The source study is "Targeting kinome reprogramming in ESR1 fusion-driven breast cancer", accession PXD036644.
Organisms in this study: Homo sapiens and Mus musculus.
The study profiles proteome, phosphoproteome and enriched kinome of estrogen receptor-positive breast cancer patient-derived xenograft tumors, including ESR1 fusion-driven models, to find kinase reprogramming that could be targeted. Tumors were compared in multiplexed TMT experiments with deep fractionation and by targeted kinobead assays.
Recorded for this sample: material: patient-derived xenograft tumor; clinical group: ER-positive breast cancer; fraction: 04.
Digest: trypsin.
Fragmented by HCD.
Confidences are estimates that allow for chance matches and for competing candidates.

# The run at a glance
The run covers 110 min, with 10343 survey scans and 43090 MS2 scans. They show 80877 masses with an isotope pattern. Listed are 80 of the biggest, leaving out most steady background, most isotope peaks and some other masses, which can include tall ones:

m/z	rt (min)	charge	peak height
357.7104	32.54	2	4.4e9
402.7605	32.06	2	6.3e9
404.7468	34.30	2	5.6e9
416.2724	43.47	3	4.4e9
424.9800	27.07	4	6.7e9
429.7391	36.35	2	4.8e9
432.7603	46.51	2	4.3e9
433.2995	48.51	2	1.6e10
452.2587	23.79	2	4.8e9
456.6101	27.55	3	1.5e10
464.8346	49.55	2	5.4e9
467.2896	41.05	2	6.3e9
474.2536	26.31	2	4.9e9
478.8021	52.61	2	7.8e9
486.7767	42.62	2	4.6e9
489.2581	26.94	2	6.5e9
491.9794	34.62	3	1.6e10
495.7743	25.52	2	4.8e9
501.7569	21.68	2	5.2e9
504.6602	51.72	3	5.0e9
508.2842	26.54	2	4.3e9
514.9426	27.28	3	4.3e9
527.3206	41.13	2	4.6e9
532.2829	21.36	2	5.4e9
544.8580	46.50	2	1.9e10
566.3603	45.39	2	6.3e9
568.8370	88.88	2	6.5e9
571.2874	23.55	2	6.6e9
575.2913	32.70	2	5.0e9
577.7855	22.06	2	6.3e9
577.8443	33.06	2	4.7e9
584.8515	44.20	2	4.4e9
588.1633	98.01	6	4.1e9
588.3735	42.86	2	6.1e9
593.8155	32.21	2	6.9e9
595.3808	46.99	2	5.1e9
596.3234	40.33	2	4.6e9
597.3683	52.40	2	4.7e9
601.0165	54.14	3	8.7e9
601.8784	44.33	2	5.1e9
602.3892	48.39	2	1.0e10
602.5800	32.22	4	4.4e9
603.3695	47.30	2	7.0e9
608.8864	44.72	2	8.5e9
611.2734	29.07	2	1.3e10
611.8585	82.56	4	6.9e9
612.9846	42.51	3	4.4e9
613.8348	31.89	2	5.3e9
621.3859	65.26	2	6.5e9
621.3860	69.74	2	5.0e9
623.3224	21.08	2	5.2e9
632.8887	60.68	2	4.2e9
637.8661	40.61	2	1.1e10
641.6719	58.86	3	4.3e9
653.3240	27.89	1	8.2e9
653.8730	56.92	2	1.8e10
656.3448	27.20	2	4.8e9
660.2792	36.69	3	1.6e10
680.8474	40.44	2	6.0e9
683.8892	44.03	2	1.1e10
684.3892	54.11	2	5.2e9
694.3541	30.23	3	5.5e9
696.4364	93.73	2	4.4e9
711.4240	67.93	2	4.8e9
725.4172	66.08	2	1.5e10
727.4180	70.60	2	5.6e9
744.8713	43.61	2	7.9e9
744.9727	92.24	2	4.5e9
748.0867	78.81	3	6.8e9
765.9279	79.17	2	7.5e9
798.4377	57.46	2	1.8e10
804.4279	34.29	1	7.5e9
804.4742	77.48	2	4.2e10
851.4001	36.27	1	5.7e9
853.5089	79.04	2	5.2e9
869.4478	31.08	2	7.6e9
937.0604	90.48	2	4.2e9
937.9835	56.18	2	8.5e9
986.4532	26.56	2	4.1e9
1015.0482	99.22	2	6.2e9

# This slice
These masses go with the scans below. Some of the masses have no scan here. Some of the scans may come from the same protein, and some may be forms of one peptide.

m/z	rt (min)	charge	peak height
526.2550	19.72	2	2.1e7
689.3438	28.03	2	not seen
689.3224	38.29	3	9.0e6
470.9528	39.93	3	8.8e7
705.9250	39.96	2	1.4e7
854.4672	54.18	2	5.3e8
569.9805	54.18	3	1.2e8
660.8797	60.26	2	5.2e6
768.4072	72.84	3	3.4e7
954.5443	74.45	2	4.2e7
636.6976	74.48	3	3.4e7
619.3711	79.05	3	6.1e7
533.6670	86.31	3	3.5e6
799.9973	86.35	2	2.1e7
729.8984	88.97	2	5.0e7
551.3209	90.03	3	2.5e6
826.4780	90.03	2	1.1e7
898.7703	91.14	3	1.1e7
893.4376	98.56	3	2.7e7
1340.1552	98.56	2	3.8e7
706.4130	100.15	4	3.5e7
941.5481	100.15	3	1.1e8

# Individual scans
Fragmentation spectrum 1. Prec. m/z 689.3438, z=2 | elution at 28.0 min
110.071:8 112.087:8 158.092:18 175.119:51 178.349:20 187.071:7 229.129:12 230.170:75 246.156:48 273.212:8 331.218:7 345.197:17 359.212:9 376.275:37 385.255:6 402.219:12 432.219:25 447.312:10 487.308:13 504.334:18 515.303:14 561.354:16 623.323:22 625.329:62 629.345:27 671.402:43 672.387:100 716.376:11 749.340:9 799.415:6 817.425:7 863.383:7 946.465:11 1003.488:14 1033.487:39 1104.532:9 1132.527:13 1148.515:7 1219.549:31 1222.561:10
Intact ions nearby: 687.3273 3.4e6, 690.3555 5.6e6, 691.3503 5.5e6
Top candidate: (tmt)-N(deam)GLNSTEGEAR
Conf.: 99%
Interpreted peaks:
110.071 8 n/a
112.087 8 immonium R-NH3
158.092 18 y1-NH3
175.119 51 y1
178.349 20 n/a
187.071 7 internal EG
229.129 12 y2-NH3
230.170 75 intact tag
246.156 48 y2
273.212 8 n/a
331.218 7 n/a
345.197 17 b1
359.212 9 n/a
376.275 37 n/a
385.255 6 n/a
402.219 12 b2
432.219 25 y4
447.312 10 n/a
487.308 13 a3
504.334 18 n/a
515.303 14 b3
561.354 16 n/a
623.323 22 n/a
625.329 62 n/a
629.345 27 b4
671.402 43 n/a
672.387 100 n/a
716.376 11 b5
749.340 9 y7
799.415 6 b6-H2O
817.425 7 b6
863.383 7 y8
946.465 11 b7
1003.488 14 b8
1033.487 39 y10
1104.532 9 a9
1132.527 13 b9
1148.515 7 n/a
1219.549 31 n/a
1222.561 10 n/a

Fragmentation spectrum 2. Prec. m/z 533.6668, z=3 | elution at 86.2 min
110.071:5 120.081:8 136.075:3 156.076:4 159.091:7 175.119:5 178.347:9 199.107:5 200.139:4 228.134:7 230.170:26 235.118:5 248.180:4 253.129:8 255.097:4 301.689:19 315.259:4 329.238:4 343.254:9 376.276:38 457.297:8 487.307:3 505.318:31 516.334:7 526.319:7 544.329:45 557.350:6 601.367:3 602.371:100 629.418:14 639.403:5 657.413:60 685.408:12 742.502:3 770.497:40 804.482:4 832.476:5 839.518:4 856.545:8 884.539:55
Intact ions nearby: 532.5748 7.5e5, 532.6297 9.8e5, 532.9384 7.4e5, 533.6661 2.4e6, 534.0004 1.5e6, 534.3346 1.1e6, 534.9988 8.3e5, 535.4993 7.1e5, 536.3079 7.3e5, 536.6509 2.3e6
Top candidate: (tmt)-LNSLLNIPEK(tmt)
Conf.: 99%
Interpreted peaks:
110.071 5 n/a
120.081 8 n/a
136.075 3 n/a
156.076 4 n/a
159.091 7 n/a
175.119 5 n/a
178.347 9 n/a
199.107 5 n/a
200.139 4 internal LN-CO
228.134 7 internal LN
230.170 26 intact tag
235.118 5 n/a
248.180 4 n/a
253.129 8 n/a
255.097 4 n/a
301.689 19 y3^2
315.259 4 a1
329.238 4 n/a
343.254 9 b1
376.276 38 y1
457.297 8 b2
487.307 3 y2-H2O
505.318 31 y2
516.334 7 a3
526.319 7 b3-H2O
544.329 45 b3
557.350 6 n/a
601.367 3 n/a
602.371 100 y3
629.418 14 a4
639.403 5 b4-H2O
657.413 60 b4
685.408 12 n/a
742.502 3 a5
770.497 40 b5
804.482 4 n/a
832.476 5 n/a
839.518 4 n/a
856.545 8 a6
884.539 55 b6

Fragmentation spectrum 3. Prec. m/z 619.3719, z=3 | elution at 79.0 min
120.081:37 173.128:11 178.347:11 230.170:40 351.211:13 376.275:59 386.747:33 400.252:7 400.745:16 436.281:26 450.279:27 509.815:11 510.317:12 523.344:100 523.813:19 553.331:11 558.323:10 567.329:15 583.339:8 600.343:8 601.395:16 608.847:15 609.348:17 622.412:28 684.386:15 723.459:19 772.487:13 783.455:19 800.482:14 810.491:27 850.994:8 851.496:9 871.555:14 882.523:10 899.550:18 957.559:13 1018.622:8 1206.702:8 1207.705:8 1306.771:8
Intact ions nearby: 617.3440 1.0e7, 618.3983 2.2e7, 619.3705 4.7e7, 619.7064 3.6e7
Top candidate: (tmt)-DRVTVVFSTVFK(tmt)
Conf.: 99%
Interpreted peaks:
120.081 37 immonium F
173.128 11 n/a
178.347 11 n/a
230.170 40 intact tag
351.211 13 b4^2
376.275 59 y1
386.747 33 n/a
400.252 7 n/a
400.745 16 b5^2
436.281 26 n/a
450.279 27 b6^2
509.815 11 n/a
510.317 12 n/a
523.344 100 y2
523.813 19 b7^2
553.331 11 n/a
558.323 10 b8-H2O^2
567.329 15 b8^2
583.339 8 b3-NH3
600.343 8 n/a
601.395 16 n/a
608.847 15 b9-H2O^2
609.348 17 b9-H2O^2 iso1
622.412 28 y3
684.386 15 b4-NH3
723.459 19 y4
772.487 13 a5
783.455 19 b5-NH3
800.482 14 b5
810.491 27 y5
850.994 8 n/a
851.496 9 n/a
871.555 14 a6
882.523 10 b6-NH3
899.550 18 b6
957.559 13 y6
1018.622 8 n/a
1206.702 8 n/a
1207.705 8 n/a
1306.771 8 n/a

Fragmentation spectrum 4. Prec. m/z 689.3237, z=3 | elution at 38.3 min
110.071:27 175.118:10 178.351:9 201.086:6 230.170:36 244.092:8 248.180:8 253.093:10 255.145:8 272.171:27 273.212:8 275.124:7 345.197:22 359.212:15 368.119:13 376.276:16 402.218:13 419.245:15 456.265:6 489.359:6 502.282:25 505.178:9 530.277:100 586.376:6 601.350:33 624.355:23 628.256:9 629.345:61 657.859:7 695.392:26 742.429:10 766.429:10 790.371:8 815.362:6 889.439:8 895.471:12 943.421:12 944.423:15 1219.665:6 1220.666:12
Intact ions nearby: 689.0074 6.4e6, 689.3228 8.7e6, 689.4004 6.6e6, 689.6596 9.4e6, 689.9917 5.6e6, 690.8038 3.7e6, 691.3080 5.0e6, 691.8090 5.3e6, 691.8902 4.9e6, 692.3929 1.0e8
Top candidate: (tmt)-DGQVINETSQHHDDLE
Conf.: 90%
Interpreted peaks:
110.071 27 immonium H
175.118 10 n/a
178.351 9 n/a
201.086 6 n/a
230.170 36 intact tag
244.092 8 internal NE
248.180 8 n/a
253.093 10 internal HD
255.145 8 n/a
272.171 27 n/a
273.212 8 n/a
275.124 7 internal HH
345.197 22 b1
359.212 15 n/a
368.119 13 internal HDD
376.276 16 n/a
402.218 13 b2
419.245 15 n/a
456.265 6 n/a
489.359 6 n/a
502.282 25 a3
505.178 9 internal HHDD
530.277 100 b3
586.376 6 n/a
601.350 33 a4
624.355 23 n/a
628.256 9 y5
629.345 61 b4
657.859 7 n/a
695.392 26 n/a
742.429 10 b5
766.429 10 n/a
790.371 8 n/a
815.362 6 n/a
889.439 8 n/a
895.471 12 n/a
943.421 12 n/a
944.423 15 n/a
1219.665 6 n/a
1220.666 12 n/a

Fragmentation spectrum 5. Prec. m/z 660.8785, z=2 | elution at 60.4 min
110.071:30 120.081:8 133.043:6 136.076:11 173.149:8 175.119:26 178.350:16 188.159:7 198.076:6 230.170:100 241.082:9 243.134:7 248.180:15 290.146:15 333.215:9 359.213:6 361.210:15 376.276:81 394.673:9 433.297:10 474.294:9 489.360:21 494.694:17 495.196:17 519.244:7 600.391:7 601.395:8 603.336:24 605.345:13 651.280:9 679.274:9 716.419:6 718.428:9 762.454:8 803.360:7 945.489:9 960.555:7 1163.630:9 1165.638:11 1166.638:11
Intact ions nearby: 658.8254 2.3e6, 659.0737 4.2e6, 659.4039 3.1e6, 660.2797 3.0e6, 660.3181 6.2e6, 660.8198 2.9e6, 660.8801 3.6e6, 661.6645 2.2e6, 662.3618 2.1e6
Top candidate: (tmt)-MLEIGGDK(tmt)
Conf.: 90%
Interpreted peaks:
110.071 30 n/a
120.081 8 n/a
133.043 6 n/a
136.076 11 n/a
173.149 8 n/a
175.119 26 n/a
178.350 16 n/a
188.159 7 n/a
198.076 6 n/a
230.170 100 intact tag
241.082 9 n/a
243.134 7 n/a
248.180 15 n/a
290.146 15 n/a
333.215 9 a1
359.213 6 n/a
361.210 15 b1
376.276 81 y1
394.673 9 n/a
433.297 10 n/a
474.294 9 b2
489.360 21 n/a
494.694 17 n/a
495.196 17 n/a
519.244 7 n/a
600.391 7 n/a
601.395 8 n/a
603.336 24 b3
605.345 13 y4
651.280 9 n/a
679.274 9 n/a
716.419 6 b4
718.428 9 y5
762.454 8 n/a
803.360 7 n/a
945.489 9 b7
960.555 7 y7
1163.630 9 n/a
1165.638 11 n/a
1166.638 11 n/a

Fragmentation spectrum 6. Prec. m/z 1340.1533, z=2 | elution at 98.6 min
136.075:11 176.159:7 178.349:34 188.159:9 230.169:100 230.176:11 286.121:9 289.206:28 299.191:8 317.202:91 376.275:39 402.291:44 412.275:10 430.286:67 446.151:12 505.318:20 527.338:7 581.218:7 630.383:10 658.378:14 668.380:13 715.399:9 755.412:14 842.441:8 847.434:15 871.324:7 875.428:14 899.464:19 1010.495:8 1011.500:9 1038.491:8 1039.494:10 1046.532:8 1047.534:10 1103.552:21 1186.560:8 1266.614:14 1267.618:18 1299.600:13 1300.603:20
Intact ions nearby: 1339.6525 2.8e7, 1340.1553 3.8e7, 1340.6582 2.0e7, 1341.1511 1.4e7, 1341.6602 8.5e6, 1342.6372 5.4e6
Top candidate: (tmt)-SLPMGC(cam)YFNIYGFGSSYEK(tmt) via the M+1 peak
Conf.: 99%
Interpreted peaks:
136.075 11 immonium Y
176.159 7 n/a
178.349 34 n/a
188.159 9 n/a
230.169 100 intact tag
230.176 11 n/a
286.121 9 internal PMG
289.206 28 a1
299.191 8 n/a
317.202 91 b1
376.275 39 y1
402.291 44 a2
412.275 10 b2-H2O
430.286 67 b2
446.151 12 internal PMGC(cam)
505.318 20 y2
527.338 7 b3
581.218 7 n/a
630.383 10 a4
658.378 14 b4
668.380 13 y3
715.399 9 b5
755.412 14 y4
842.441 8 y5
847.434 15 a6
871.324 7 n/a
875.428 14 b6
899.464 19 y6
1010.495 8 a7
1011.500 9 a7 iso1
1038.491 8 b7
1039.494 10 b7 iso1
1046.532 8 y7
1047.534 10 y7 iso1
1103.552 21 y8
1186.560 8 n/a
1266.614 14 y9
1267.618 18 y9 iso1
1299.600 13 b9
1300.603 20 b9 iso1

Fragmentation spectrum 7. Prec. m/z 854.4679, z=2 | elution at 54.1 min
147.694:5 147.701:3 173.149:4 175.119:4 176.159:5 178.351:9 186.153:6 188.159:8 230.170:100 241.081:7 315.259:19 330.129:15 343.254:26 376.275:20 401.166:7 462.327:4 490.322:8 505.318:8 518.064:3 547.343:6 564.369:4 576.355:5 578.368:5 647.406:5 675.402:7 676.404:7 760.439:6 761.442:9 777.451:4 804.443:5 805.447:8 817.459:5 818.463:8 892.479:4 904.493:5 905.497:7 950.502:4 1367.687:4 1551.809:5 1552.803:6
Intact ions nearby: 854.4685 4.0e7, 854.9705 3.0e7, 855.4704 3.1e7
Top candidate: (tmt)-LFGQESGPSAEK(tmt)
Conf.: 99%
Interpreted peaks:
147.694 5 n/a
147.701 3 n/a
173.149 4 n/a
175.119 4 n/a
176.159 5 n/a
178.351 9 n/a
186.153 6 n/a
188.159 8 n/a
230.170 100 intact tag
241.081 7 n/a
315.259 19 a1
330.129 15 n/a
343.254 26 b1
376.275 20 y1
401.166 7 n/a
462.327 4 a2
490.322 8 b2
505.318 8 y2
518.064 3 n/a
547.343 6 b3
564.369 4 n/a
576.355 5 y3
578.368 5 n/a
647.406 5 a4
675.402 7 b4
676.404 7 n/a
760.439 6 y5
761.442 9 n/a
777.451 4 n/a
804.443 5 b5
805.447 8 n/a
817.459 5 y6
818.463 8 n/a
892.479 4 n/a
904.493 5 y7
905.497 7 n/a
950.502 4 n/a
1367.687 4 n/a
1551.809 5 n/a
1552.803 6 n/a

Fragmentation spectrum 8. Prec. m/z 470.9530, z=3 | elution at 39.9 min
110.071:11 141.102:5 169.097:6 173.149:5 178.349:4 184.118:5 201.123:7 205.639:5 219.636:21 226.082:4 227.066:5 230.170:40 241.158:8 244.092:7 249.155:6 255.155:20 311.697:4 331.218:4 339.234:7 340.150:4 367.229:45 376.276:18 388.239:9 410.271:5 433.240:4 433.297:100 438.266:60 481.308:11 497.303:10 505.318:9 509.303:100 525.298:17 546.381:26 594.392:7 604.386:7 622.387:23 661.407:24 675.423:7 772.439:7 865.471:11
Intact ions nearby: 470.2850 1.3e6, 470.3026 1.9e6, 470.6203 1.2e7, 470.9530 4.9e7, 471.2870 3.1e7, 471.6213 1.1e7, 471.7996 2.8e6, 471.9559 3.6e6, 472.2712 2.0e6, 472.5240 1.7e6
Top candidate: (tmt)-HAALQDIGK(tmt)
Conf.: 99%
Interpreted peaks:
110.071 11 immonium H
141.102 5 n/a
169.097 6 n/a
173.149 5 n/a
178.349 4 n/a
184.118 5 b1^2
201.123 7 n/a
205.639 5 n/a
219.636 21 b2^2
226.082 4 n/a
227.066 5 n/a
230.170 40 intact tag
241.158 8 n/a
244.092 7 internal QD
249.155 6 n/a
255.155 20 b3^2
311.697 4 b4^2
331.218 4 n/a
339.234 7 a1
340.150 4 n/a
367.229 45 b1
376.276 18 y1
388.239 9 n/a
410.271 5 a2
433.240 4 b6^2
433.297 100 y2
438.266 60 b2
481.308 11 a3
497.303 10 n/a
505.318 9 n/a
509.303 100 b3
525.298 17 n/a
546.381 26 y3
594.392 7 a4
604.386 7 n/a
622.387 23 b4
661.407 24 y4
675.423 7 n/a
772.439 7 y5-NH3
865.471 11 b6

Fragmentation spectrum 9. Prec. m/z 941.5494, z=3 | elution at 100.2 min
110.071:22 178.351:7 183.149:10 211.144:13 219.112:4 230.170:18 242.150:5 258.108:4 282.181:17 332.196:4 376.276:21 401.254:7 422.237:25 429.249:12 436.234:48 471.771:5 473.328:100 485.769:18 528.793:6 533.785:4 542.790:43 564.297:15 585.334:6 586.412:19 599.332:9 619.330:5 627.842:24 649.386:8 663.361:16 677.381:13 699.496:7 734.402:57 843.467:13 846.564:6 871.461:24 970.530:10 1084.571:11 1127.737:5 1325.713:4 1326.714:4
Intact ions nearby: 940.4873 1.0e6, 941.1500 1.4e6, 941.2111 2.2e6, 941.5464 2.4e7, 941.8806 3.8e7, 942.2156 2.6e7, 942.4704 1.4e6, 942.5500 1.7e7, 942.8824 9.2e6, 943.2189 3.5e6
Top candidate: (tmt)-YGNLGHVNIGAIQEPLAFILPK(tmt)
Conf.: 99%
Interpreted peaks:
110.071 22 immonium H
178.351 7 n/a
183.149 10 internal PL-CO
211.144 13 internal PL
219.112 4 internal AF
230.170 18 intact tag
242.150 5 internal IQ
258.108 4 internal QE
282.181 17 internal PLA
332.196 4 internal LAF
376.276 21 y1
401.254 7 n/a
422.237 25 n/a
429.249 12 internal PLAF
436.234 48 b6^2
471.771 5 n/a
473.328 100 y2
485.769 18 b7^2
528.793 6 n/a
533.785 4 b8-H2O^2
542.790 43 b8^2
564.297 15 b3
585.334 6 n/a
586.412 19 y3
599.332 9 b9^2
619.330 5 b10-NH3^2
627.842 24 b10^2
649.386 8 a4
663.361 16 b11^2
677.381 13 b4
699.496 7 y4
734.402 57 b5
843.467 13 a6
846.564 6 y5
871.461 24 b6
970.530 10 b7
1084.571 11 b8
1127.737 5 y8
1325.713 4 b11
1326.714 4 b11 iso1

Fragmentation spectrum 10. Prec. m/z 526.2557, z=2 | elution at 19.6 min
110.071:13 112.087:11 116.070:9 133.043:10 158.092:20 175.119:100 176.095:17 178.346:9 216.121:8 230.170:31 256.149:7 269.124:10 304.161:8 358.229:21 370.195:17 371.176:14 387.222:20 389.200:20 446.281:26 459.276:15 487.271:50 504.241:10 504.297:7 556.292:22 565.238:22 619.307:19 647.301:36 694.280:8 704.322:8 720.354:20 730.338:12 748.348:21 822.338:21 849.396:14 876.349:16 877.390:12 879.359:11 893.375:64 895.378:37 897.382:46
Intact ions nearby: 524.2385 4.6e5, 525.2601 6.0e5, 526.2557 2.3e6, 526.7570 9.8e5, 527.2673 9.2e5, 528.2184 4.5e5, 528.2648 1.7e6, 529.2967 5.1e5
Top candidate: (tmt)-GAEC(cam)TER
Conf.: 98%
Interpreted peaks:
110.071 13 n/a
112.087 11 immonium R-NH3
116.070 9 n/a
133.043 10 immonium C(cam)
158.092 20 y1-NH3
175.119 100 y1
176.095 17 n/a
178.346 9 n/a
216.121 8 n/a
230.170 31 intact tag
256.149 7 n/a
269.124 10 n/a
304.161 8 y2
358.229 21 b2
370.195 17 n/a
371.176 14 n/a
387.222 20 n/a
389.200 20 n/a
446.281 26 n/a
459.276 15 a3
487.271 50 b3
504.241 10 n/a
504.297 7 n/a
556.292 22 n/a
565.238 22 y4
619.307 19 a4
647.301 36 b4
694.280 8 y5
704.322 8 n/a
720.354 20 a5
730.338 12 b5-H2O
748.348 21 b5
822.338 21 n/a
849.396 14 a6
876.349 16 n/a
877.390 12 b6
879.359 11 n/a
893.375 64 n/a
895.378 37 n/a
897.382 46 n/a

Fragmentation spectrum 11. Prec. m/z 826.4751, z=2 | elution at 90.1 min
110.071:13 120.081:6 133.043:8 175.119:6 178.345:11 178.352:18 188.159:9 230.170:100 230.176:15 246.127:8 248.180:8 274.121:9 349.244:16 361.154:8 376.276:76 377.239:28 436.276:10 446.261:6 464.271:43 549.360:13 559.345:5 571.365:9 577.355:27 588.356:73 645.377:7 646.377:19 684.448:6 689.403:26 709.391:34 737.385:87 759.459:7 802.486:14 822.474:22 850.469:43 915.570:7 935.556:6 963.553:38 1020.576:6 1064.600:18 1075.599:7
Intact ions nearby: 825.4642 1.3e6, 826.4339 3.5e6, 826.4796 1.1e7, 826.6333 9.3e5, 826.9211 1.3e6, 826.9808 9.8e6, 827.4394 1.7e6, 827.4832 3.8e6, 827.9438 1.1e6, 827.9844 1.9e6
Top candidate: (tmt)-FSLC(cam)ILTPDK(tmt)
Conf.: 99%
Interpreted peaks:
110.071 13 n/a
120.081 6 immonium F
133.043 8 immonium C(cam)
175.119 6 n/a
178.345 11 n/a
178.352 18 n/a
188.159 9 n/a
230.170 100 intact tag
230.176 15 n/a
246.127 8 internal LC(cam)-CO
248.180 8 n/a
274.121 9 internal LC(cam)
349.244 16 a1
361.154 8 internal SLC(cam)
376.276 76 y1
377.239 28 b1
436.276 10 a2
446.261 6 b2-H2O
464.271 43 b2
549.360 13 a3
559.345 5 b3-H2O
571.365 9 n/a
577.355 27 b3
588.356 73 y3
645.377 7 n/a
646.377 19 n/a
684.448 6 n/a
689.403 26 y4
709.391 34 a4
737.385 87 b4
759.459 7 n/a
802.486 14 y5
822.474 22 a5
850.469 43 b5
915.570 7 y6
935.556 6 a6
963.553 38 b6
1020.576 6 n/a
1064.600 18 b7
1075.599 7 y7

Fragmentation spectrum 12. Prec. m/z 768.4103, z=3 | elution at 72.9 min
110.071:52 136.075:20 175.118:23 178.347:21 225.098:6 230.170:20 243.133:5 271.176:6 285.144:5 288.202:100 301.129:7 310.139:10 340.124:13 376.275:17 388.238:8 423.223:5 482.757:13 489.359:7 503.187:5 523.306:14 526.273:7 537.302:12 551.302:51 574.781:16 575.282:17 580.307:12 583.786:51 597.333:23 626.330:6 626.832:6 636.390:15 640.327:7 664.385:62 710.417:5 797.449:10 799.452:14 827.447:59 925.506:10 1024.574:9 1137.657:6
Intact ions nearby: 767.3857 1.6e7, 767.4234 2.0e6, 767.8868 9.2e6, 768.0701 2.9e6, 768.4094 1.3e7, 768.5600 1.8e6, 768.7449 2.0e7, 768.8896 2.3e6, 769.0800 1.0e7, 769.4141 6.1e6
Top candidate: (tmt)-TGYIYHSDIVQSLPPDLR
Conf.: 99%
Interpreted peaks:
110.071 52 immonium H
136.075 20 immonium Y
175.118 23 y1
178.347 21 n/a
225.098 6 internal HS
230.170 20 intact tag
243.133 5 n/a
271.176 6 y2-NH3
285.144 5 n/a
288.202 100 y2
301.129 7 internal YH
310.139 10 internal PPD
340.124 13 internal HSD
376.275 17 n/a
388.238 8 b2
423.223 5 internal LPPD
482.757 13 b6^2
489.359 7 n/a
503.187 5 internal YHSD
523.306 14 a3
526.273 7 b7^2
537.302 12 n/a
551.302 51 b3
574.781 16 b8-H2O^2
575.282 17 b8-H2O^2 iso1
580.307 12 y5-NH3
583.786 51 b8^2
597.333 23 y5
626.330 6 n/a
626.832 6 n/a
636.390 15 a4
640.327 7 b9^2
664.385 62 b4
710.417 5 y6
797.449 10 y7
799.452 14 a5
827.447 59 b5
925.506 10 y8
1024.574 9 y9
1137.657 6 y10

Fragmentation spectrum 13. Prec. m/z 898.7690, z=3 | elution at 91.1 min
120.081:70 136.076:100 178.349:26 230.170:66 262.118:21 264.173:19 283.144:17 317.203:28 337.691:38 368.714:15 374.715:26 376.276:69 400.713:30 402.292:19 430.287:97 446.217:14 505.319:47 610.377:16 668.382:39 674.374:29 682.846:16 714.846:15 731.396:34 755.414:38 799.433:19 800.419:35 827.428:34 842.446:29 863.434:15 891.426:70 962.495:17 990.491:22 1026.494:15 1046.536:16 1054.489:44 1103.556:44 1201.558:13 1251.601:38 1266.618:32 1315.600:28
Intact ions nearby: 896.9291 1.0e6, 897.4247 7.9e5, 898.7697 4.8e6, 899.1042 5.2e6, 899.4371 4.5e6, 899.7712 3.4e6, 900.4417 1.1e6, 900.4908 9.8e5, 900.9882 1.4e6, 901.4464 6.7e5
Top candidate: (tmt)-SLPM(ox)GC(cam)YFNIYGFGSSYEK(tmt)
Conf.: 99%
Interpreted peaks:
120.081 70 immonium F
136.076 100 immonium Y
178.349 26 n/a
230.170 66 intact tag
262.118 21 internal FN
264.173 19 n/a
283.144 17 n/a
317.203 28 b1
337.691 38 n/a
368.714 15 n/a
374.715 26 n/a
376.276 69 y1
400.713 30 n/a
402.292 19 a2
430.287 97 b2
446.217 14 n/a
505.319 47 y2
610.377 16 b4-CH4SO
668.382 39 y3
674.374 29 b4
682.846 16 n/a
714.846 15 n/a
731.396 34 b5
755.414 38 y4
799.433 19 n/a
800.419 35 n/a
827.428 34 b6-CH4SO
842.446 29 y5
863.434 15 a6
891.426 70 b6
962.495 17 n/a
990.491 22 b7-CH4SO
1026.494 15 a7
1046.536 16 y7
1054.489 44 b7
1103.556 44 y8
1201.558 13 b8
1251.601 38 b9-CH4SO
1266.618 32 y9
1315.600 28 b9

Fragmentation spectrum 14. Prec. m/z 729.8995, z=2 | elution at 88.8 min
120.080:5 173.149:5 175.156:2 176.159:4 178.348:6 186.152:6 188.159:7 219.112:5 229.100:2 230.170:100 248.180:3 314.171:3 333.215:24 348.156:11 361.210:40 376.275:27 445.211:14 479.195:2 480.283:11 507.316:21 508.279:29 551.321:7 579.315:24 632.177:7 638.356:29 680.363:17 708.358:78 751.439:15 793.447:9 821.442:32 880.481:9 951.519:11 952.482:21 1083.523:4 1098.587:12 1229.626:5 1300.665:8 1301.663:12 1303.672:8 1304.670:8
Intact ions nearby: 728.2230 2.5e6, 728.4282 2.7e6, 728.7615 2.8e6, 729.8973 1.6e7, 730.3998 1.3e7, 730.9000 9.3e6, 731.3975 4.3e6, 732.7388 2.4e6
Top candidate: (tmt)-MFAEIMMK(tmt)
Conf.: 99%
Interpreted peaks:
120.080 5 immonium F
173.149 5 n/a
175.156 2 n/a
176.159 4 n/a
178.348 6 n/a
186.152 6 n/a
188.159 7 n/a
219.112 5 internal FA
229.100 2 n/a
230.170 100 intact tag
248.180 3 n/a
314.171 3 internal AEI
333.215 24 a1
348.156 11 internal FAE
361.210 40 b1
376.275 27 y1
445.211 14 internal AEIM
479.195 2 n/a
480.283 11 a2
507.316 21 y2
508.279 29 b2
551.321 7 a3
579.315 24 b3
632.177 7 n/a
638.356 29 y3
680.363 17 a4
708.358 78 b4
751.439 15 y4
793.447 9 a5
821.442 32 b5
880.481 9 y5
951.519 11 y6
952.482 21 b6
1083.523 4 b7
1098.587 12 y7
1229.626 5 n/a
1300.665 8 n/a
1301.663 12 n/a
1303.672 8 n/a
1304.670 8 n/a

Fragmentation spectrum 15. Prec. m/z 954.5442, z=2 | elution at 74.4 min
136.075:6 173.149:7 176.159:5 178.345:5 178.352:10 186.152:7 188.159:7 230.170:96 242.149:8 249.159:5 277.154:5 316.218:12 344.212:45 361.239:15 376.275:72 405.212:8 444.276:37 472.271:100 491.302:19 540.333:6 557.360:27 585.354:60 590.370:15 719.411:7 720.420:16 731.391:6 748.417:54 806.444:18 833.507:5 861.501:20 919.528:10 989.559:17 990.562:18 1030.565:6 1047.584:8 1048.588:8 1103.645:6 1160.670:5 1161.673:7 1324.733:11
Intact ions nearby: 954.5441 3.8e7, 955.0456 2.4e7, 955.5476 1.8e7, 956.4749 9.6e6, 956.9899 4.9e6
Top candidate: (tmt)-NQIYIQLSEVDK(tmt)
Conf.: 99%
Interpreted peaks:
136.075 6 immonium Y
173.149 7 n/a
176.159 5 n/a
178.345 5 n/a
178.352 10 n/a
186.152 7 n/a
188.159 7 n/a
230.170 96 intact tag
242.149 8 internal QI
249.159 5 internal IY-CO
277.154 5 internal IY
316.218 12 a1
344.212 45 b1
361.239 15 n/a
376.275 72 y1
405.212 8 internal QIY
444.276 37 a2
472.271 100 b2
491.302 19 y2
540.333 6 n/a
557.360 27 a3
585.354 60 b3
590.370 15 y3
719.411 7 y4
720.420 16 a4
731.391 6 b4-NH3
748.417 54 b4
806.444 18 y5
833.507 5 a5
861.501 20 b5
919.528 10 y6
989.559 17 b6
990.562 18 b6 iso1
1030.565 6 y7-NH3
1047.584 8 y7
1048.588 8 y7 iso1
1103.645 6 n/a
1160.670 5 y8
1161.673 7 y8 iso1
1324.733 11 n/a

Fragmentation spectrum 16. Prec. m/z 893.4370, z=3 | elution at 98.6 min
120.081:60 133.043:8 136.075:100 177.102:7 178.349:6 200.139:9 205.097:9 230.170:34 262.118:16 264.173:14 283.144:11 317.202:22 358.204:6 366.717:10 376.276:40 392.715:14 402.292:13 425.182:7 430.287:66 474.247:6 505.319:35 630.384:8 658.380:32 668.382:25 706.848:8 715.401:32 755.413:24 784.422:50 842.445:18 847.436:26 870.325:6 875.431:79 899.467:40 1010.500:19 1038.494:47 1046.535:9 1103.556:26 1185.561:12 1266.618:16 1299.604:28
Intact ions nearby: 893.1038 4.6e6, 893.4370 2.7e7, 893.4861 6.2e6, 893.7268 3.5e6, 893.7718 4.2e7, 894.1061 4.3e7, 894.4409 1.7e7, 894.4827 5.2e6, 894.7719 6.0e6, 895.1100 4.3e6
Relative to scan 13, the neutral mass is about 16.00 Da lighter. Recurring here: that scan's y1, y2, y3, y4, y5, y7, y8 and y9. Moved by the same mass: that scan's b4 to 658.380, b5 to 715.401, b6 to 875.431, b7 to 1038.494, b8 to 1185.561.
Top candidate: (tmt)-SLPMGC(cam)YFNIYGFGSSYEK(tmt)
Conf.: 99%
Interpreted peaks:
120.081 60 immonium F
133.043 8 immonium C(cam)
136.075 100 immonium Y
177.102 7 internal GF-CO
178.349 6 n/a
200.139 9 n/a
205.097 9 internal GF
230.170 34 intact tag
262.118 16 internal FN
264.173 14 n/a
283.144 11 n/a
317.202 22 b1
358.204 6 n/a
366.717 10 n/a
376.276 40 y1
392.715 14 n/a
402.292 13 a2
425.182 7 internal YFN
430.287 66 b2
474.247 6 n/a
505.319 35 y2
630.384 8 a4
658.380 32 b4
668.382 25 y3
706.848 8 n/a
715.401 32 b5
755.413 24 y4
784.422 50 n/a
842.445 18 y5
847.436 26 a6
870.325 6 n/a
875.431 79 b6
899.467 40 y6
1010.500 19 a7
1038.494 47 b7
1046.535 9 y7
1103.556 26 y8
1185.561 12 b8
1266.618 16 y9
1299.604 28 b9

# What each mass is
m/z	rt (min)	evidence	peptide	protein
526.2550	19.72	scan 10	(tmt)-GAEC(cam)TER	COG8
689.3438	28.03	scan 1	(tmt)-N(deam)GLNSTEGEAR	KCTD3
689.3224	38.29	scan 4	(tmt)-DGQVINETSQHHDDLE	Vim
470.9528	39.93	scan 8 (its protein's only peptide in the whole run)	(tmt)-HAALQDIGK(tmt)	NOB1 (rests on one peptide)
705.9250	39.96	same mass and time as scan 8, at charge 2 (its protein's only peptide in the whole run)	(tmt)-HAALQDIGK(tmt)	NOB1 (rests on one peptide)
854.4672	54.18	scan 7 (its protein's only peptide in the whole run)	(tmt)-LFGQESGPSAEK(tmt)	FUNDC2 (rests on one peptide)
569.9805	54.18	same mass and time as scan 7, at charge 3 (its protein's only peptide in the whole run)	(tmt)-LFGQESGPSAEK(tmt)	FUNDC2 (rests on one peptide)
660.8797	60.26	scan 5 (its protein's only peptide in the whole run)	(tmt)-MLEIGGDK(tmt)	SLC4A8 (rests on one peptide)
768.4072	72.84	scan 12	(tmt)-TGYIYHSDIVQSLPPDLR	PRPF31
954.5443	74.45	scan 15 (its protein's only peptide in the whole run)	(tmt)-NQIYIQLSEVDK(tmt)	MIA2 (or a close relative) (rests on one peptide)
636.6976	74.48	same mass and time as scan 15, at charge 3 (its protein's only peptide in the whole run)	(tmt)-NQIYIQLSEVDK(tmt)	MIA2 (or a close relative) (rests on one peptide)
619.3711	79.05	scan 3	(tmt)-DRVTVVFSTVFK(tmt)	ARPC2
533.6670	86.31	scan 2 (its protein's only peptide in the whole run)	(tmt)-LNSLLNIPEK(tmt)	C1GALT1C1 (rests on one peptide)
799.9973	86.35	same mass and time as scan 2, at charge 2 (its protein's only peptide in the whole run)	(tmt)-LNSLLNIPEK(tmt)	C1GALT1C1 (rests on one peptide)
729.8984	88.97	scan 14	(tmt)-MFAEIMMK(tmt)	PRPF31
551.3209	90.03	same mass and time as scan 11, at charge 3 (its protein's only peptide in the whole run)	(tmt)-FSLC(cam)ILTPDK(tmt)	Mprip (rests on one peptide)
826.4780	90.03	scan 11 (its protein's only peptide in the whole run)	(tmt)-FSLC(cam)ILTPDK(tmt)	Mprip (rests on one peptide)
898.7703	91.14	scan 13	(tmt)-SLPM(ox)GC(cam)YFNIYGFGSSYEK(tmt)	Vwa5a
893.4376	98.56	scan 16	(tmt)-SLPMGC(cam)YFNIYGFGSSYEK(tmt)	Vwa5a
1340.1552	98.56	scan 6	(tmt)-SLPMGC(cam)YFNIYGFGSSYEK(tmt) via the M+1 peak	Vwa5a
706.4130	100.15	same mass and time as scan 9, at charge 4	(tmt)-YGNLGHVNIGAIQEPLAFILPK(tmt)	COG8
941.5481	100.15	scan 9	(tmt)-YGNLGHVNIGAIQEPLAFILPK(tmt)	COG8

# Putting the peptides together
- Scans 9 and 10: 2 peptides of Conserved oligomeric Golgi complex subunit 8 (COG8, Q96MW5, Homo sapiens). These scans cover residues 93-99 and 537-558 of its 612 residues.
- Scans 12 and 14: 2 peptides of U4/U6 small nuclear ribonucleoprotein Prp31 (PRPF31, Q8WWY3, Homo sapiens). These scans cover residues 59-66 and 271-288 of its 499 residues.